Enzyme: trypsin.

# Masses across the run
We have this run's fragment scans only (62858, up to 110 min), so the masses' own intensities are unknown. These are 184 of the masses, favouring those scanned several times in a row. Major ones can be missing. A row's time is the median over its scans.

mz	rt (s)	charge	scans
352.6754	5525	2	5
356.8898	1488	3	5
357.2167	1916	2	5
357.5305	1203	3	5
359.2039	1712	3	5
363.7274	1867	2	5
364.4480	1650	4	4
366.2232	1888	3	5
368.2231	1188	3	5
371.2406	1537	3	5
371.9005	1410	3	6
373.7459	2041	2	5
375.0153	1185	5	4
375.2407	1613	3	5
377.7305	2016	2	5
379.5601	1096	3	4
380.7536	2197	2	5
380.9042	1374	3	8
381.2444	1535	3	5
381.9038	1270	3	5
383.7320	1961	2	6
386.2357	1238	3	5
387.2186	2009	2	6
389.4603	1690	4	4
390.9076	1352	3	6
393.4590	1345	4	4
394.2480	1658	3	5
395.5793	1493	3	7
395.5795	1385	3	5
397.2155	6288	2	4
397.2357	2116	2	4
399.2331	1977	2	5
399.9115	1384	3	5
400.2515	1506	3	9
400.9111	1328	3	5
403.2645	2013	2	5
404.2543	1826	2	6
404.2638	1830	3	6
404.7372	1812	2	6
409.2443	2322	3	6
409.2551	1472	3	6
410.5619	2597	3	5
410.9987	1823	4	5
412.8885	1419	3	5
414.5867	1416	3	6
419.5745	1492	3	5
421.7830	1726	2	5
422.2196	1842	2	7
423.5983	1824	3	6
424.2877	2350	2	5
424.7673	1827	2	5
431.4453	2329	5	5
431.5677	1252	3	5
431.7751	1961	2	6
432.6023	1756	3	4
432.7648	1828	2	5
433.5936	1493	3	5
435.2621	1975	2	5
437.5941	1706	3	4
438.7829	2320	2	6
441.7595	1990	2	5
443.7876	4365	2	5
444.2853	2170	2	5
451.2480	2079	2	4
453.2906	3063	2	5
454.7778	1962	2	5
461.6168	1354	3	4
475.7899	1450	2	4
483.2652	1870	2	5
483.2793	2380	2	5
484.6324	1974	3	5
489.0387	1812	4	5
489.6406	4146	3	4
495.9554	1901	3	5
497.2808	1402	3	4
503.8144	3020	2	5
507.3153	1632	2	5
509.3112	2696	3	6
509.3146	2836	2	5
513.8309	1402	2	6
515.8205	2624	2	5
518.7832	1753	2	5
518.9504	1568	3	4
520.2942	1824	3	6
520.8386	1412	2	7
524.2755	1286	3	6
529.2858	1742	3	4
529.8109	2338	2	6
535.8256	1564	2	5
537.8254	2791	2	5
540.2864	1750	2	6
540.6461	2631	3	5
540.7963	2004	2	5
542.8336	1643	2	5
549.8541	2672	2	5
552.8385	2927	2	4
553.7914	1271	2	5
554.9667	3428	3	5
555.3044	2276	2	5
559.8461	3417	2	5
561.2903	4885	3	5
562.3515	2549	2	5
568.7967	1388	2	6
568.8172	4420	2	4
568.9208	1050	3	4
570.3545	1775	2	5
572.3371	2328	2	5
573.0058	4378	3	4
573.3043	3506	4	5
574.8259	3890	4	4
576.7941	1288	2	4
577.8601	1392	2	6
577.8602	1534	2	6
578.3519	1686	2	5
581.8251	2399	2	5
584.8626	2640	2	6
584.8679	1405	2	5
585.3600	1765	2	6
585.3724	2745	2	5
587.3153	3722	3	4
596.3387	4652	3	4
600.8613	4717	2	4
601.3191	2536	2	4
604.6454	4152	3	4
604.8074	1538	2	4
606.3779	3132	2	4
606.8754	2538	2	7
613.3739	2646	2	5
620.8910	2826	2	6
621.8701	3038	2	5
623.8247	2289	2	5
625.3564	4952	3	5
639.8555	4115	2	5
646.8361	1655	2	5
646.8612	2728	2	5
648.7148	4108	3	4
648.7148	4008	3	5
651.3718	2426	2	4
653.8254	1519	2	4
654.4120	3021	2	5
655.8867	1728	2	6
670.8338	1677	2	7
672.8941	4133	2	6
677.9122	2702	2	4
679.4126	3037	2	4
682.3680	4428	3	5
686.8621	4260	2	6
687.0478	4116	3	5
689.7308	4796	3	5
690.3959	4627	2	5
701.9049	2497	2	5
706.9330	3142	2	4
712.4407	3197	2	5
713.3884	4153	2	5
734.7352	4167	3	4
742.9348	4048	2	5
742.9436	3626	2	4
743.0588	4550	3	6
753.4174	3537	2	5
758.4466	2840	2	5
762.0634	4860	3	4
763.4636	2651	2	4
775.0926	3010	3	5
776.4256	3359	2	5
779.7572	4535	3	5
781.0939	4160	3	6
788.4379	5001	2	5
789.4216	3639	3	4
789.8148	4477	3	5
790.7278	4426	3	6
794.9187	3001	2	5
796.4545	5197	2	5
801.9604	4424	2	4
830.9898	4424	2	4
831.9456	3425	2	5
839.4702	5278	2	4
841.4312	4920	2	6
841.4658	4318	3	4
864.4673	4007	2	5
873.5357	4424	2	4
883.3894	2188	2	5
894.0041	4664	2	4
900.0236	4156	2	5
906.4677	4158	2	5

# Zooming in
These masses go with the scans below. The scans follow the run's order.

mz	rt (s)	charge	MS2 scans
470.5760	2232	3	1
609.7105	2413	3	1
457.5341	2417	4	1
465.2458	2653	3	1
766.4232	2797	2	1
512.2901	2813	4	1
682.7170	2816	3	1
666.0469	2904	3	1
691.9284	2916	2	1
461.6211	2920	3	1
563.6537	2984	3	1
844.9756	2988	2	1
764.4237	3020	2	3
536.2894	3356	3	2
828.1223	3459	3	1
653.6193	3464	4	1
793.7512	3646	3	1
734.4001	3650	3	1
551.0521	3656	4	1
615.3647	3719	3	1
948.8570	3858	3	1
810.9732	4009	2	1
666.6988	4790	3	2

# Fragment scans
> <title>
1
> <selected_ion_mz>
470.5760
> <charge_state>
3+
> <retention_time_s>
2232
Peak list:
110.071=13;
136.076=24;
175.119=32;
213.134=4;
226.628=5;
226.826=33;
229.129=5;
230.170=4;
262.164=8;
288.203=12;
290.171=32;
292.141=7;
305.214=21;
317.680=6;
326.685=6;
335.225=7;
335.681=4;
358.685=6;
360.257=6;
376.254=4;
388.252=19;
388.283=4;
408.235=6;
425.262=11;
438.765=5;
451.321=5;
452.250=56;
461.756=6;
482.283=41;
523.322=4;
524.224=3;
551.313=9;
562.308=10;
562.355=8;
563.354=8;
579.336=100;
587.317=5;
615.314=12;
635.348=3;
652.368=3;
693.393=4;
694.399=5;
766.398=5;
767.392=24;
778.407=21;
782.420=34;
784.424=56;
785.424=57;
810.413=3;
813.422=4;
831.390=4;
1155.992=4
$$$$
Leading candidate: [+304.2071]-M[+15.9949]YTDPGHIR
Conf.: high, 99%
Fragment annotation:
110.07 immonium H
136.08 immonium Y
175.12 y1
213.13 y3^2
288.20 y2
290.17 y5^2
292.14 int(PGH)
305.21 cleaved tag
408.24 y3-17
425.26 y3
452.25 b1
482.28 y4
551.31 b2-64
562.31 y5-17
579.34 y5
587.32 a2
615.31 b2
767.39 b4-64
831.39 b4

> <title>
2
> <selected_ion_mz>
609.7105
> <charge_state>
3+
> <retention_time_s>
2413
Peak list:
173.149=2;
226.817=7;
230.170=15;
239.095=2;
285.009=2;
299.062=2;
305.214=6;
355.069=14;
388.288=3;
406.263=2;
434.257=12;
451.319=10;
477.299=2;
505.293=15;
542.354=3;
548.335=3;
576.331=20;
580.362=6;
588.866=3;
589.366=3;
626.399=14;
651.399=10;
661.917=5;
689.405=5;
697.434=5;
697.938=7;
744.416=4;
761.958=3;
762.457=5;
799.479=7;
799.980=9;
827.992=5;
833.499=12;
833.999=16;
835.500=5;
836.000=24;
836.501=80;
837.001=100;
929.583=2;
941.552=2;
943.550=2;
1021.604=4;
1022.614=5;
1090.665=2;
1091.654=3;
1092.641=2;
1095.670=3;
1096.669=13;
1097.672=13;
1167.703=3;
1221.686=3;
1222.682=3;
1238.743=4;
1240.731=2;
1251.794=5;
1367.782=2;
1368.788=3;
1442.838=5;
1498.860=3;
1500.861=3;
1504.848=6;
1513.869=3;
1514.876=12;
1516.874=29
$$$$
Leading candidate: [+304.2071]-EAAPAK[+304.2071]AEK[+304.2071]
Conf.: high, 99%
Fragment annotation:
305.21 cleaved tag
406.26 a1
434.26 b1
451.32 y1
477.30 a2
505.29 b2
542.35 y4^2
548.34 a3
576.33 b3
580.36 y2
588.87 b6^2
589.37 b6^2 iso1
626.40 y6^2
651.40 y3
661.92 y7^2
697.43 y8^2
697.94 y8^2 iso1
744.42 b5
1251.79 y6

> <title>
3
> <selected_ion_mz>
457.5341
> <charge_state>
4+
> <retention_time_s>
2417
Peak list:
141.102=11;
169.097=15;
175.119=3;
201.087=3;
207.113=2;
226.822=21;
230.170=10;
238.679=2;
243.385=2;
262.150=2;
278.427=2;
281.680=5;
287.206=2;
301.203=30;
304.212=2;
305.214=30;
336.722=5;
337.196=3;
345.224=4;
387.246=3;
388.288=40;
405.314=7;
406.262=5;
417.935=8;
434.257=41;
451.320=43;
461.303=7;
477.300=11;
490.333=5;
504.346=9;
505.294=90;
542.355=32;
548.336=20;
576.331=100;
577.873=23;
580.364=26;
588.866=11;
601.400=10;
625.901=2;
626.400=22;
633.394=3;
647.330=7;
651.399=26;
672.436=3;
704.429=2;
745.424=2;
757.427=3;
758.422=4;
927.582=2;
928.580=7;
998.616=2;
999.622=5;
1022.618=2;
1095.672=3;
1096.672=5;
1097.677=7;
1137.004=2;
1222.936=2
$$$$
Same neutral mass as scan 2, in a different charge state and at about the same time. Shared peaks include that scan's b2, b3, b6^2, y1, y2, y3, y4^2 and y6^2.
Leading candidate: [+304.2071]-EAAPAK[+304.2071]AEK[+304.2071]
Conf.: high, 99%
Fragment annotation:
141.10 int(AP-28)
169.10 int(AP)
201.09 int(AE)
281.68 y2-18^2
305.21 cleaved tag
406.26 a1
417.94 y6^3
434.26 b1
451.32 y1
477.30 a2
504.35 int(AK[+304.2071])
505.29 b2
542.36 y4^2
548.34 a3
576.33 b3
577.87 y5^2
580.36 y2
588.87 b6^2
601.40 int(PAK[+304.2071])
626.40 y6^2
633.39 y3-18
651.40 y3
672.44 int(APAK[+304.2071])
704.43 int(AK[+304.2071]AE)

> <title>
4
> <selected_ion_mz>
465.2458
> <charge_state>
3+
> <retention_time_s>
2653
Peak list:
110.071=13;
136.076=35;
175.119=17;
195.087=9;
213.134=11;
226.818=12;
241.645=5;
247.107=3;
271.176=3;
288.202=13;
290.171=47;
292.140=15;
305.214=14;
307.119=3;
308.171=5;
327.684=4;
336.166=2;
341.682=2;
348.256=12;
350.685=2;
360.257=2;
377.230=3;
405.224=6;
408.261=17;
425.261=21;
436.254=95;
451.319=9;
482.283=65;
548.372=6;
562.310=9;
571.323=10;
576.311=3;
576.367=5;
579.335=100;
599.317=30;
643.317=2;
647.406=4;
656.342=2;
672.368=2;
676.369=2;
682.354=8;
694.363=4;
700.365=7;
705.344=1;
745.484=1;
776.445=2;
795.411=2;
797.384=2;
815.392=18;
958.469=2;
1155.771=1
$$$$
Against scan 1, this peptide measures about 15.99 Da lighter. Recurring here: scan 1's y1, y2, y3, y3^2, y4, y5 and y5^2. Moved by the same mass: that scan's b1 to 436.25, b2 to 599.32, b4 to 815.39.
Leading candidate: [+304.2071]-MYTDPGHIR
Conf.: high, 99%
Fragment annotation:
110.07 immonium H
136.08 immonium Y
175.12 y1
195.09 int(GH)
213.13 y3^2
241.65 y4^2
271.18 y2-17
288.20 y2
290.17 y5^2
292.14 int(PGH)
305.21 cleaved tag
308.17 int(GHI)
405.22 int(PGHI)
408.26 a1
425.26 y3
436.25 b1
482.28 y4
562.31 y5-17
571.32 a2
579.34 y5
599.32 b2
672.37 a3
682.35 b3-18
694.36 y6
700.37 b3
795.41 y7
797.38 b4-18
815.39 b4
958.47 y8

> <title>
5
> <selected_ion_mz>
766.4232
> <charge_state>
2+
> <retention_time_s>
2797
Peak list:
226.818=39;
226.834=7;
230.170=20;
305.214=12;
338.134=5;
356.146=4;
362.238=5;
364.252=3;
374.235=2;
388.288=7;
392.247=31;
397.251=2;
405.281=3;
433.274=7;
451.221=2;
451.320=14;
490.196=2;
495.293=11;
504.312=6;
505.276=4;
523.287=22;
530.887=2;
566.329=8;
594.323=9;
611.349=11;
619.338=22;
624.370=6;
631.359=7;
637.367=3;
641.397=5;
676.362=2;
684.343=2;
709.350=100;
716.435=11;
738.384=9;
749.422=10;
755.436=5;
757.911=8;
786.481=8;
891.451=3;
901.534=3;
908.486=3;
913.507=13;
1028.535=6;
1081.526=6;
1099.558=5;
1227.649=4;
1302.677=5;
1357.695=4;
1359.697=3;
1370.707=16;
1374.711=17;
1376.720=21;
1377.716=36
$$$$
Leading candidate: [+304.2071]-GAADGTNW[+3.9949]K[+304.2071]
Conf.: fairly high, 90%
Fragment annotation:
305.21 cleaved tag
362.24 b1
405.28 a2
433.27 b2
451.32 y1
504.31 b3
619.34 b4
624.37 y2-17
641.40 y2
676.36 b5
755.44 y3
757.91 precursor-17^2
891.45 b7
913.51 y5
1028.54 y6
1081.53 b8

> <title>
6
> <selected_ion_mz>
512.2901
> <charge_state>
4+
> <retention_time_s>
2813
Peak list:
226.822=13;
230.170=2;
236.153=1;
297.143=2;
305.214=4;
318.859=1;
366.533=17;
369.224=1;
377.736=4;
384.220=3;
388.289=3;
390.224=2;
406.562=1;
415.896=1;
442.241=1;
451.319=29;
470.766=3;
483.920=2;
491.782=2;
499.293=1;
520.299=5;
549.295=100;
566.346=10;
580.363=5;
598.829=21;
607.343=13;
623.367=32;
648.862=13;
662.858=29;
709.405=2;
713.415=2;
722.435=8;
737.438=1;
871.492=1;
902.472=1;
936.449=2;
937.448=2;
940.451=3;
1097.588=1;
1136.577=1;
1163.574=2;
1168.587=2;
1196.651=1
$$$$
Leading candidate: [+304.2071]-GHVRPMDVQVGDK[+304.2071]
Conf.: high, 99%
Fragment annotation:
305.21 cleaved tag
366.53 b7^3
369.22 b4-17^2
377.74 b4^2
442.24 b9^3
451.32 y1
491.78 b6^2
499.29 b2
549.30 b7^2
566.35 y2
598.83 b8^2
623.37 y3
662.86 b9^2
722.44 y4
737.44 b4-17
1097.59 b7
1196.65 b8

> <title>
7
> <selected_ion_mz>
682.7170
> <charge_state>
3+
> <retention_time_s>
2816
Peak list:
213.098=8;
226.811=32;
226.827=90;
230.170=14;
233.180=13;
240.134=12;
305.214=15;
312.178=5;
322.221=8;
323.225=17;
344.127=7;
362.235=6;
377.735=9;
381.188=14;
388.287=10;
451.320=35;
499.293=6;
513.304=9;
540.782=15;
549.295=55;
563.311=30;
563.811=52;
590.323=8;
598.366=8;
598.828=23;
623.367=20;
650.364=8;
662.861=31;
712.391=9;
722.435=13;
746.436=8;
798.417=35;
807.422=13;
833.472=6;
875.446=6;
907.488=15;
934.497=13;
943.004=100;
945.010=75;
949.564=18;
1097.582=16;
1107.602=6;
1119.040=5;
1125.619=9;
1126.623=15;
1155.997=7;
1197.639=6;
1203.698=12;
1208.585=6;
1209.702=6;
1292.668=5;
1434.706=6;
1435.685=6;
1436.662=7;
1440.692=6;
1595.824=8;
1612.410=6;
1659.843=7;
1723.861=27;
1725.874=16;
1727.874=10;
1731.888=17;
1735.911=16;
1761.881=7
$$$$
The same neutral mass as scan 6, at another charge and at about the same time. Recurring here: scan 6's b4^2, b7, b7^2, b8^2, b9^2, y1, y3 and y4.
Leading candidate: [+304.2071]-GHVRPMDVQVGDK[+304.2071]
Conf.: high, 99%
Fragment annotation:
305.21 cleaved tag
344.13 int(PMD)
362.24 b1
377.74 b4^2
451.32 y1
499.29 b2
540.78 b7-17^2
549.30 b7^2
598.37 b3
598.83 b8^2
623.37 y3
662.86 b9^2
712.39 b10^2
722.44 y4
798.42 b12^2
833.47 y5-17
949.56 y6
1097.58 b7
1595.82 b12

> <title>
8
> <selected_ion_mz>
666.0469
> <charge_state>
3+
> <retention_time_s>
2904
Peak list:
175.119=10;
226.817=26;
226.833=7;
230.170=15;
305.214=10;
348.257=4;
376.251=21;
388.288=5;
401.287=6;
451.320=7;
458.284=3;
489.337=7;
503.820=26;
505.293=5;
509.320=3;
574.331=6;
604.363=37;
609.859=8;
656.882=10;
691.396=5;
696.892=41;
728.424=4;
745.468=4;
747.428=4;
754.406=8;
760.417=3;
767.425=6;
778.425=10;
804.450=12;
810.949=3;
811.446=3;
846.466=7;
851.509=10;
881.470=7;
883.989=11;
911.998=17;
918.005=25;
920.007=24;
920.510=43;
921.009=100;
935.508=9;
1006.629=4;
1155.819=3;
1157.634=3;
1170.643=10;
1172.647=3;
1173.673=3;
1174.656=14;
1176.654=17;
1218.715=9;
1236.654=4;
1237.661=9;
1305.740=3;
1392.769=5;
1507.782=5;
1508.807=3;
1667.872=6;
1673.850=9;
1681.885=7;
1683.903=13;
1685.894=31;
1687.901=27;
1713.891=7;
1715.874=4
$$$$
Leading candidate: [+304.2071]-AIDSSPDK[+304.2071]ANLTR
Conf.: high, 99%
Fragment annotation:
175.12 y1
305.21 cleaved tag
348.26 a1
376.25 b1
489.34 b2
503.82 y6^2
574.33 y5
604.36 b3
609.86 y8^2
691.40 b4
696.89 y10^2
747.43 b9^2
754.41 y11^2
760.42 b5-18
778.43 b5
804.45 b10^2
810.95 y12^2
811.45 y12^2 iso1
1006.63 y6
1218.72 y8
1305.74 y9
1392.77 y10

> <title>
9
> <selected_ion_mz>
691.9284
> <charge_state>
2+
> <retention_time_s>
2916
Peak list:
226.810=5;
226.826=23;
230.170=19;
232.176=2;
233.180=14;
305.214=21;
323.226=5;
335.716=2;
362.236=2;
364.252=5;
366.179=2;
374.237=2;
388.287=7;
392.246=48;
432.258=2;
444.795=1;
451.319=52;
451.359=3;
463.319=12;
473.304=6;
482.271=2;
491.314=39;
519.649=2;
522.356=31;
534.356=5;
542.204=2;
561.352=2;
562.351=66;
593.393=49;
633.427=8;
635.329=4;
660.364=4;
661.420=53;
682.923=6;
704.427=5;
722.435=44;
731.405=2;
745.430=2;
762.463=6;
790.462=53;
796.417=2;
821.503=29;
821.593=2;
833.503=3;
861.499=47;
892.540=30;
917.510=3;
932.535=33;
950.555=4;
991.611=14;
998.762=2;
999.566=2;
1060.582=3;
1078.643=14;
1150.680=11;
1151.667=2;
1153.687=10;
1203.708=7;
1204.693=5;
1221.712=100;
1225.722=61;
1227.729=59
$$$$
Leading candidate: [+304.2071]-SVAVEAAK[+304.2071]
Conf.: high, 99%
Fragment annotation:
305.21 cleaved tag
364.25 a1
392.25 b1
451.32 y1
463.32 a2
473.30 b2-18
491.31 b2
522.36 y2
534.36 a3
562.35 b3
593.39 y3
633.43 a4
661.42 b4
682.92 precursor-18^2
704.43 y4-18
722.44 y4
762.46 a5
790.46 b5
821.50 y5
833.50 a6
861.50 b6
892.54 y6
932.54 b7
991.61 y7

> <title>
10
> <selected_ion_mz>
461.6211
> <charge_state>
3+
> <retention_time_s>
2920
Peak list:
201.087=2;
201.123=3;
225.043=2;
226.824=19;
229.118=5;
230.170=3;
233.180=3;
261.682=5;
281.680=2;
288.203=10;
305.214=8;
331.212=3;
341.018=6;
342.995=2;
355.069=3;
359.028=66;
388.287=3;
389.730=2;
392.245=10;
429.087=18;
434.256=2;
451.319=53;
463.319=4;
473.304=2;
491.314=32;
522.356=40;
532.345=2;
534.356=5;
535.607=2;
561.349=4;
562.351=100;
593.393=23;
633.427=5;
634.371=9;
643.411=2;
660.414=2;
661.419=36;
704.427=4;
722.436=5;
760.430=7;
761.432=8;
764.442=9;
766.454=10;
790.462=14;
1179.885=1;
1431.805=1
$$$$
The same neutral mass as scan 9, at another charge and at about the same time. Recurring here: that scan's b2, b3, b4, b5, y1, y2, y3 and y4.
Leading candidate: [+304.2071]-SVAVEAAK[+304.2071]
Conf.: high, 99%
Fragment annotation:
201.09 int(EA)
201.12 int(VE-28)
229.12 int(VE)
261.68 y2^2
305.21 cleaved tag
392.25 b1
451.32 y1
463.32 a2
473.30 b2-18
491.31 b2
522.36 y2
534.36 a3
562.35 b3
593.39 y3
633.43 a4
643.41 b4-18
661.42 b4
704.43 y4-18
722.44 y4
790.46 b5

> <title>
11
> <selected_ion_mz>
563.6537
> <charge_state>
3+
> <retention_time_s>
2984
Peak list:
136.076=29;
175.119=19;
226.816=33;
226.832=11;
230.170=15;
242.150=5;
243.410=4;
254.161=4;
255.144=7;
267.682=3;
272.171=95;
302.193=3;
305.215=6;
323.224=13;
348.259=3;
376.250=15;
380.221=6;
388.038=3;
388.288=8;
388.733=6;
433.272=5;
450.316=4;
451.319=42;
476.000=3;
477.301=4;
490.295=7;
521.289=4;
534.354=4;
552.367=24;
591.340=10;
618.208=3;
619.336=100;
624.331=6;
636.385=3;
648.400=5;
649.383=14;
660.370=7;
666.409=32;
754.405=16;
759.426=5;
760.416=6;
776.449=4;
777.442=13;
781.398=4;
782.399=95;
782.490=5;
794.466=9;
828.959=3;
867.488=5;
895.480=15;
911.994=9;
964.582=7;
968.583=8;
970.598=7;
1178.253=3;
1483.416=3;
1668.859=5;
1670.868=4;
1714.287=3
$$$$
Leading candidate: [+304.2071]-AGGEYLQNTK[+304.2071]
Conf.: high, 99%
Fragment annotation:
136.08 immonium Y
242.15 int(LQ)
267.68 y2-18^2
305.22 cleaved tag
348.26 a1
376.25 b1
388.73 y4-18^2
433.27 b2
451.32 y1
490.30 b3
534.35 y2-18
552.37 y2
591.34 a4
619.34 b4
648.40 y3-18
649.38 y3-17
666.41 y3
754.41 a5
777.44 y4-17
782.40 b5
794.47 y4
867.49 a6
895.48 b6

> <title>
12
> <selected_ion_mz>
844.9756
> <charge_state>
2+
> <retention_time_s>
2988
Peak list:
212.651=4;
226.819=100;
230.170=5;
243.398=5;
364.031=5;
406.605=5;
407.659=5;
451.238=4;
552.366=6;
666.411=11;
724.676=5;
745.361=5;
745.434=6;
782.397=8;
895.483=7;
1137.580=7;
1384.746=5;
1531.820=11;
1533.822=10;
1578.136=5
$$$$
The same neutral mass as scan 11, at another charge and at about the same time. Shared peaks include that scan's b5, b6, y2 and y3.
Leading candidate: [+304.2071]-AGGEYLQNTK[+304.2071]
Conf.: fairly high, 90%
Fragment annotation:
552.37 y2
666.41 y3
782.40 b5
895.48 b6
1137.58 b8

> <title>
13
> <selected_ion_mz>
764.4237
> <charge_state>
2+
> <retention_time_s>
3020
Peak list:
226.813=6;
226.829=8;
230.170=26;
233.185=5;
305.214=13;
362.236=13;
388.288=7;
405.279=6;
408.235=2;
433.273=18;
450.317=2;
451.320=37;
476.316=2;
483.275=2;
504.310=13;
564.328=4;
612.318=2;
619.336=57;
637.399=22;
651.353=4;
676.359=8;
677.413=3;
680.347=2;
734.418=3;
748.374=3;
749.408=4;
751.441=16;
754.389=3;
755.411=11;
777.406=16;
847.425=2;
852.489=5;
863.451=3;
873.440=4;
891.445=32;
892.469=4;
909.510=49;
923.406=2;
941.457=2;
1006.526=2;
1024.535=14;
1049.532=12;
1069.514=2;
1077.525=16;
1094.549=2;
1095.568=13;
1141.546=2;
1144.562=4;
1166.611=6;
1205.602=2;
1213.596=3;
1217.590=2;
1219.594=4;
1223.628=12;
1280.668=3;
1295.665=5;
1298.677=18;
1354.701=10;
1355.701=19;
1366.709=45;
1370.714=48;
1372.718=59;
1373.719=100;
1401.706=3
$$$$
Relative to scan 5, this peptide measures about 4.00 Da lighter. Recurring here: that scan's b1, b2, b3, b4, b5, b7 and y1. Shifted by that mass: scan 5's b8 to 1077.53, y2 to 637.40, y3 to 751.44, y5 to 909.51, y6 to 1024.54.
Leading candidate: [+304.2071]-GAADGTNWK[+304.2071]
Conf.: high, 99%
Fragment annotation:
305.21 cleaved tag
362.24 b1
405.28 a2
433.27 b2
451.32 y1
476.32 a3
504.31 b3
619.34 b4
637.40 y2
676.36 b5
734.42 y3-17
749.41 a6
751.44 y3
755.41 precursor-18^2
777.41 b6
852.49 y4
863.45 a7
873.44 b7-18
891.45 b7
909.51 y5
1006.53 y6-18
1024.54 y6
1049.53 a8
1077.53 b8
1095.57 y7
1166.61 y8

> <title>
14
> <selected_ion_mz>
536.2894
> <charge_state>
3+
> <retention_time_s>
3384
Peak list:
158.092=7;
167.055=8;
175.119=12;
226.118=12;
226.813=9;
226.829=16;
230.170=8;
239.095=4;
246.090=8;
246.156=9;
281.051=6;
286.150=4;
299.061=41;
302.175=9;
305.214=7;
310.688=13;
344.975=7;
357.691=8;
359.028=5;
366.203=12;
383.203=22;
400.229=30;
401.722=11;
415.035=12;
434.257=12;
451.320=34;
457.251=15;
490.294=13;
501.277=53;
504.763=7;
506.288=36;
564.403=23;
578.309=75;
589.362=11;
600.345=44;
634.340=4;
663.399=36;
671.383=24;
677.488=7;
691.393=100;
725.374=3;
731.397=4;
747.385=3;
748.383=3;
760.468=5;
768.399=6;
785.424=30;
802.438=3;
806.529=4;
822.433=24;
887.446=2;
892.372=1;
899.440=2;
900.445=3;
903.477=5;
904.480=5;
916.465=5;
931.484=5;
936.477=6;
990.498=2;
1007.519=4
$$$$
Leading candidate: [+304.2071]-ESGLMNAVTPQR
Conf.: high, 99%
Fragment annotation:
158.09 y1-17
175.12 y1
226.12 int(PQ)
246.09 int(MN)
286.15 y2-17
305.21 cleaved tag
383.20 y3-17
400.23 y3
434.26 b1
501.28 y4
578.31 b3
600.35 y5
663.40 a4
671.38 y6
691.39 b4
768.40 y7-17
785.42 y7
822.43 b5
899.44 y8-17
916.47 y8
936.48 b6
1007.52 b7

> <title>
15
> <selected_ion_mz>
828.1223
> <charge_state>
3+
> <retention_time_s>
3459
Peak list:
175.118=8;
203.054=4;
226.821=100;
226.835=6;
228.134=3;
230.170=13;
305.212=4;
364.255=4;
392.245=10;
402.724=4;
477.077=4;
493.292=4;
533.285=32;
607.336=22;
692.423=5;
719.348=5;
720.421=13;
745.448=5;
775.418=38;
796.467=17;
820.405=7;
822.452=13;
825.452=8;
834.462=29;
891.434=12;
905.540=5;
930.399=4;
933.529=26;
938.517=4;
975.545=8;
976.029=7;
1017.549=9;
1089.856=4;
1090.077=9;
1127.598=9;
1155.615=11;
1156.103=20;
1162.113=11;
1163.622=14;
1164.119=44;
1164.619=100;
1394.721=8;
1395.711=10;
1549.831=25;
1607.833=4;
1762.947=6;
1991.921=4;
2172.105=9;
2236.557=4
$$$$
Leading candidate: [+304.2071]-STNINVPK[+304.2071]EATADQVMR
Conf.: high, 99%
Fragment annotation:
175.12 y1
305.21 cleaved tag
364.26 a1
392.25 b1
493.29 b2
533.29 y4
607.34 b3
692.42 a4
719.35 y6
720.42 b4
775.42 y11^2
796.47 b9^2
822.45 precursor-17^3
834.46 b5
891.43 y8
905.54 a6
933.53 b6
938.52 y14^2
975.55 b13^2
1549.83 y11
1762.95 y13

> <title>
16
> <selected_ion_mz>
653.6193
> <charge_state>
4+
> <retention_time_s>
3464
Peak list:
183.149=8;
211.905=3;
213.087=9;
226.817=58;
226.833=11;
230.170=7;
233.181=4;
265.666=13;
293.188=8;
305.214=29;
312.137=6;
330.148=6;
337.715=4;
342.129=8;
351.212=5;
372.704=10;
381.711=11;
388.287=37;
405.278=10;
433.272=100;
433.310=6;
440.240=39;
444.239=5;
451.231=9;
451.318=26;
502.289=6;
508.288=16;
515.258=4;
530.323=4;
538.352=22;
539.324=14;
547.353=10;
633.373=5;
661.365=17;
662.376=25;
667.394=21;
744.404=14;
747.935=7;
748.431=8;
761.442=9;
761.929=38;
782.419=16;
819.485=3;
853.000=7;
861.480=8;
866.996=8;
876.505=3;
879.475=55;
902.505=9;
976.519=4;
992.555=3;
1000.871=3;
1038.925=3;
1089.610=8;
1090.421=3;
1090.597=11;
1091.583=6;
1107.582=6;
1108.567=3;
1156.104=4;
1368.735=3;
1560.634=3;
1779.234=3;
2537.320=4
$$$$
Leading candidate: [+304.2071]-QPMTVDNK[+304.2071]PLPDESK[+304.2071]
Conf.: high, 99%
Fragment annotation:
213.09 int(PD)
305.21 cleaved tag
312.14 int(PMT-18)
330.15 int(PMT)
342.13 int(PDE)
405.28 a1
433.27 b1
433.31 y1-18
440.24 y5^2
451.32 y1
530.32 b2
538.35 y2
547.35 int(NK[+304.2071])
633.37 a3
661.37 b3
662.38 int(DNK[+304.2071])
667.39 y3
744.40 b4-18
761.44 int(VDNK[+304.2071])
761.93 b8^2
782.42 y4
861.48 b5
867.00 b10^2
879.48 y5
992.56 y6
1089.61 y7

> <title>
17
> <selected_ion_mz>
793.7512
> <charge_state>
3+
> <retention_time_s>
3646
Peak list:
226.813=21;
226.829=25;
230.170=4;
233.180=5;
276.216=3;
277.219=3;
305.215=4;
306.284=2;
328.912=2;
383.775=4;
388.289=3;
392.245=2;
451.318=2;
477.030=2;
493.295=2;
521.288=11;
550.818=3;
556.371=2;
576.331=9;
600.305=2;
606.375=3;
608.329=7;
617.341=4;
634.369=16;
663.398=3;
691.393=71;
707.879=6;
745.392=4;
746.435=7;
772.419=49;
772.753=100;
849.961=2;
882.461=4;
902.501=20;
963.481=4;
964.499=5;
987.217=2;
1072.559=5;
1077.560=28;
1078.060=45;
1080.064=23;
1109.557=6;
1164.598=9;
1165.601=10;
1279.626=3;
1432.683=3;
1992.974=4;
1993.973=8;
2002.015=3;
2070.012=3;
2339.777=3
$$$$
Leading candidate: [+304.2071]-M[+15.9949]K[+304.2071]SEDFDSVVNTNLR
Conf.: fairly high, 90%
Fragment annotation:
305.22 cleaved tag
550.82 b4^2
600.31 y5-17
608.33 b5^2
617.34 y5
772.42 precursor-64^3
772.75 precursor-64^3 iso1
902.50 y8
964.50 y14^2
1164.60 y10
1165.60 y10 iso1
1279.63 y11

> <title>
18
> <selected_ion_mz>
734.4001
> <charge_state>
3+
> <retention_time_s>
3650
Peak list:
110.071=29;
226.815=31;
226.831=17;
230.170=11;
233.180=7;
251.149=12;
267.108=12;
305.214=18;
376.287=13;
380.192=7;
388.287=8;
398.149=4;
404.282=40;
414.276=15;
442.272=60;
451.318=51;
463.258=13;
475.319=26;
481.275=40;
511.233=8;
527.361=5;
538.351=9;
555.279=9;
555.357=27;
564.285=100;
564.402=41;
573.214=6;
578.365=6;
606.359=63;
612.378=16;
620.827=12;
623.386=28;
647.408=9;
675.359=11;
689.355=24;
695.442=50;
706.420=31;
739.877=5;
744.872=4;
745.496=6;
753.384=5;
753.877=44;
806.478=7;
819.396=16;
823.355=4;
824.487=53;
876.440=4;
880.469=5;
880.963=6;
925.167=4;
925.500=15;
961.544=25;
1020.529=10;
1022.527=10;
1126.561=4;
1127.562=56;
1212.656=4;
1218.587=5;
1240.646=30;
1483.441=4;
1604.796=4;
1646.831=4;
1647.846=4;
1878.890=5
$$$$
Leading candidate: [+304.2071]-HIGPTDSDIHEMLK[+304.2071]
Conf.: high, 99%
Fragment annotation:
110.07 immonium H
251.15 int(IH)
267.11 int(HE)
305.21 cleaved tag
380.19 int(IHE)
398.15 int(HEM)
414.28 a1
442.27 b1
451.32 y1
463.26 b6^2
481.28 y5^2
511.23 int(IHEM)
527.36 a2
555.28 b8-18^2
555.36 b2
564.29 b8^2
564.40 y2
612.38 b3
620.83 b9^2
689.36 b10^2
695.44 y3
744.87 b11-18^2
753.88 b11^2
806.48 y4-18
819.40 b12^2
824.49 y4
880.47 y13^2
880.96 y13^2 iso1
925.50 b6
961.54 y5
1127.56 b8
1212.66 a9
1240.65 b9
1646.83 y12
1647.85 y12 iso1

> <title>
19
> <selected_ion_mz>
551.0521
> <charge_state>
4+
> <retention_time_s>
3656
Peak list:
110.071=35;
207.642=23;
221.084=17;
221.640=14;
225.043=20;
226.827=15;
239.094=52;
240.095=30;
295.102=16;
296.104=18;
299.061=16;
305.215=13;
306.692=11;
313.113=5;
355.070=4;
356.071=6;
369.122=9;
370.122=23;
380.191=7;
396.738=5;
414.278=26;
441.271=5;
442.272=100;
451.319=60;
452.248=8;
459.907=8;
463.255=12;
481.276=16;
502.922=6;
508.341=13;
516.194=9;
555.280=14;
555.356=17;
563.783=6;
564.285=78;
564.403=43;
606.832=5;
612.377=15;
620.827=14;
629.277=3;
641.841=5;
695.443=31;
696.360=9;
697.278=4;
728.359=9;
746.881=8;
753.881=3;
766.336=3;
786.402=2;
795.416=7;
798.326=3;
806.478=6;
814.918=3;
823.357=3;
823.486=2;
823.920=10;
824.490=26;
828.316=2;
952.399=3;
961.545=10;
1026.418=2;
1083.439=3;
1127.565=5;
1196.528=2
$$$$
Same neutral mass as scan 18, at another charge and at about the same time. The peaks in common include scan 18's b9^2, b11^2, y1, y2, y3, y4, y5 and y5^2.
Leading candidate: [+304.2071]-HIGPTDSDIHEMLK[+304.2071]
Conf.: high, 99%
Fragment annotation:
110.07 immonium H
221.64 b1^2
305.22 cleaved tag
306.69 b3^2
380.19 int(IHE)
396.74 b5-18^2
414.28 a1
442.27 b1
451.32 y1
459.91 b10^3
463.26 b6^2
481.28 y5^2
502.92 b11^3
516.19 int(PTDSD)
555.28 b8-18^2
555.36 b2
564.29 b8^2
564.40 y2
612.38 b3
620.83 b9^2
629.28 int(PTDSDI)
695.44 y3
696.36 y9^2
746.88 y10^2
753.88 b11^2
786.40 y11-18^2
795.42 y11^2
806.48 y4-18
814.92 y12-18^2
823.92 y12^2
824.49 y4
961.55 y5
1127.57 b8

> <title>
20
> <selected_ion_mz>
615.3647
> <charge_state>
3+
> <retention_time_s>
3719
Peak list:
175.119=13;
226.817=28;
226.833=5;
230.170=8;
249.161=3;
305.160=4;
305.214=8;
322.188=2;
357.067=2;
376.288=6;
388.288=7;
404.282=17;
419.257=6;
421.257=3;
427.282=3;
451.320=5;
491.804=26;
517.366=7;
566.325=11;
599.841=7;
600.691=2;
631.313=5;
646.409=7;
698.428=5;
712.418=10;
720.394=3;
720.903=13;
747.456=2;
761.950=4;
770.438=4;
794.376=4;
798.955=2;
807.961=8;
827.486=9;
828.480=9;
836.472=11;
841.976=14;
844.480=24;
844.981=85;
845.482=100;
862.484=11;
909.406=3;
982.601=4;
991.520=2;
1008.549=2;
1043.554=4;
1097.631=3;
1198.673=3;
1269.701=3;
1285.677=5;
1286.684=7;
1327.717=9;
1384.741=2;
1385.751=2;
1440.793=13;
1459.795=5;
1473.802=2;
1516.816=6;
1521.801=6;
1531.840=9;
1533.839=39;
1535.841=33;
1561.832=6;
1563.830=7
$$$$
Leading candidate: [+304.2071]-VIETDEK[+304.2071]VFR
Conf.: high, 99%
Fragment annotation:
175.12 y1
305.16 y2-17
305.21 cleaved tag
322.19 y2
376.29 a1
404.28 b1
421.26 y3
427.28 y4^2
491.80 y5^2
517.37 b2
599.84 y7^2
646.41 b3
712.42 b7^2
720.90 y9^2
747.46 b4
761.95 b8^2
844.48 b5-18
862.48 b5
982.60 y5
991.52 b6
1097.63 y6
1198.67 y7
1327.72 y8
1440.79 y9

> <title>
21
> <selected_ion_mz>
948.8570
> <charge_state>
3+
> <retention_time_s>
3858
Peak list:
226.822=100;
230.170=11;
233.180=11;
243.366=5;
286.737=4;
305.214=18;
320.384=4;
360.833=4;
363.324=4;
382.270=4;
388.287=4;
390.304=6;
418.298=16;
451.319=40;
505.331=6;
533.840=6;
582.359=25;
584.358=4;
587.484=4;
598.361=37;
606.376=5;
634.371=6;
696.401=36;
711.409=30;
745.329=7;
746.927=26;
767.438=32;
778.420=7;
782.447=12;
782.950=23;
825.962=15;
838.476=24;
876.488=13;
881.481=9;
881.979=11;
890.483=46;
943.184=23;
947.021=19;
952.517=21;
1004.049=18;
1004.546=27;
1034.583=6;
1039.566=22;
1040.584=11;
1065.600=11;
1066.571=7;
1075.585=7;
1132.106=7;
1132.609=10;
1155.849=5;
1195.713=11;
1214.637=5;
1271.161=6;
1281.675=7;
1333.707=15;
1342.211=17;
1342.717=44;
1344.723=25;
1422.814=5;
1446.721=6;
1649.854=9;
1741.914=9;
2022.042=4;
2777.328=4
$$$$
Leading candidate: [+304.2071]-LSEK[+304.2071]EPEAASELNAANMK[+304.2071]
Conf.: high, 99%
Fragment annotation:
305.21 cleaved tag
390.30 a1
418.30 b1
451.32 y1
505.33 b2
533.84 b4^2
582.36 y2
598.36 b5^2
606.38 a3
634.37 b3
696.40 y3
711.41 b7^2
746.93 b8^2
767.44 y4
778.42 int(SEK[+304.2071]E)
782.45 b9^2
825.96 b10^2
838.48 y5
881.48 b11-18^2
881.98 b11-18^2 iso1
890.48 b11^2
943.18 precursor-17^3
947.02 b12^2
952.52 y6
1004.05 b13^2
1004.55 b13^2 iso1
1039.57 b14^2
1065.60 y7
1066.57 b15-17^2
1132.11 b16^2
1132.61 b16^2 iso1
1195.71 b5
1281.68 y9
1649.85 y13

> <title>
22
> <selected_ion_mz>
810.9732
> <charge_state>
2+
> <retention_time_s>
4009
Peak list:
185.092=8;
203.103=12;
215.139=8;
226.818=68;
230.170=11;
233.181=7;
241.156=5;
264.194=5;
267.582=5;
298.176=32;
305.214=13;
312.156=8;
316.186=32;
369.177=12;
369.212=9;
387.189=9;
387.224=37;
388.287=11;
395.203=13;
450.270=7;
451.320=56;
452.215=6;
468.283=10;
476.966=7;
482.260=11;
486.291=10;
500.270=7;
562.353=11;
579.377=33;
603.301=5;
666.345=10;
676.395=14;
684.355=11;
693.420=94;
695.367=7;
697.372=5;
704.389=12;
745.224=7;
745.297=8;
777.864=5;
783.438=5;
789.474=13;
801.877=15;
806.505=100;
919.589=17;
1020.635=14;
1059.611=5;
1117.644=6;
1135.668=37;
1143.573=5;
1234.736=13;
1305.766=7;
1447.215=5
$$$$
Leading candidate: TTIAVDTIINQK[+304.2071]
Conf.: fairly high, 90%
Fragment annotation:
185.09 b2-18
203.10 b2
215.14 int(TI)
298.18 b3-18
305.21 cleaved tag
316.19 b3
369.21 b4-18
387.19 int(AVDT)
387.22 b4
451.32 y1
468.28 b5-18
486.29 b5
562.35 y2-17
579.38 y2
676.40 y3-17
684.36 b7-18
693.42 y3
789.47 y4-17
806.51 y4
919.59 y5
1020.64 y6
1117.64 y7-18
1135.67 y7
1234.74 y8
1305.77 y9

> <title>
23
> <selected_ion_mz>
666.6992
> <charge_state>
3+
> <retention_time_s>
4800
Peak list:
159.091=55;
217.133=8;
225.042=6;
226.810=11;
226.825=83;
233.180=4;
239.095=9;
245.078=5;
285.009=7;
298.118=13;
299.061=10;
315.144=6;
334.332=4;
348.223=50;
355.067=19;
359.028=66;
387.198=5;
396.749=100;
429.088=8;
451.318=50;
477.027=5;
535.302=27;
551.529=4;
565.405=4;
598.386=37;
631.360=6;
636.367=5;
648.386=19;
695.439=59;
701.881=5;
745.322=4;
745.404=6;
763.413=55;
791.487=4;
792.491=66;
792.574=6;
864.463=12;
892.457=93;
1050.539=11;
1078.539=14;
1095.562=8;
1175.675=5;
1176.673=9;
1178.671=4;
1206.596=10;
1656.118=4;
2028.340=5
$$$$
Leading candidate: [+304.2071]-TEIDEWQPPFK[+304.2071]
Conf.: high, 99%
Fragment annotation:
159.09 immonium W
245.08 int(DE)
315.14 int(WQ)
348.22 y3^2
396.75 y4^2
451.32 y1
535.30 b2
598.39 y2
648.39 b3
695.44 y3
745.40 b4-18
763.41 b4
792.49 y4
864.46 a5
892.46 b5
1050.54 a6
1078.54 b6
1206.60 b7

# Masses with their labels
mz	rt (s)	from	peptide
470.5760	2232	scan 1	[+304.2071]-M[+15.9949]YTDPGHIR
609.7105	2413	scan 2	[+304.2071]-EAAPAK[+304.2071]AEK[+304.2071]
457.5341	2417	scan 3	[+304.2071]-EAAPAK[+304.2071]AEK[+304.2071]
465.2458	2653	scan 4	[+304.2071]-MYTDPGHIR
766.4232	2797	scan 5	[+304.2071]-GAADGTNW[+3.9949]K[+304.2071]
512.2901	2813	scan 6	[+304.2071]-GHVRPMDVQVGDK[+304.2071]
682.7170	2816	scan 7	[+304.2071]-GHVRPMDVQVGDK[+304.2071]
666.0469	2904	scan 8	[+304.2071]-AIDSSPDK[+304.2071]ANLTR
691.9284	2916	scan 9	[+304.2071]-SVAVEAAK[+304.2071]
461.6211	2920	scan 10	[+304.2071]-SVAVEAAK[+304.2071]
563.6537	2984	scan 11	[+304.2071]-AGGEYLQNTK[+304.2071]
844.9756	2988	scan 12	[+304.2071]-AGGEYLQNTK[+304.2071]
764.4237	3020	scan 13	[+304.2071]-GAADGTNWK[+304.2071]
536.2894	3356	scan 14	[+304.2071]-ESGLMNAVTPQR
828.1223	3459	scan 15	[+304.2071]-STNINVPK[+304.2071]EATADQVMR
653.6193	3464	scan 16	[+304.2071]-QPMTVDNK[+304.2071]PLPDESK[+304.2071]
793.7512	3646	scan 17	[+304.2071]-M[+15.9949]K[+304.2071]SEDFDSVVNTNLR
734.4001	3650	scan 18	[+304.2071]-HIGPTDSDIHEMLK[+304.2071]
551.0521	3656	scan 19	[+304.2071]-HIGPTDSDIHEMLK[+304.2071]
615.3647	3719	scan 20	[+304.2071]-VIETDEK[+304.2071]VFR
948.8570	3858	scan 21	[+304.2071]-LSEK[+304.2071]EPEAASELNAANMK[+304.2071]
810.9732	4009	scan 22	TTIAVDTIINQK[+304.2071]
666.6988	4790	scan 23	[+304.2071]-TEIDEWQPPFK[+304.2071]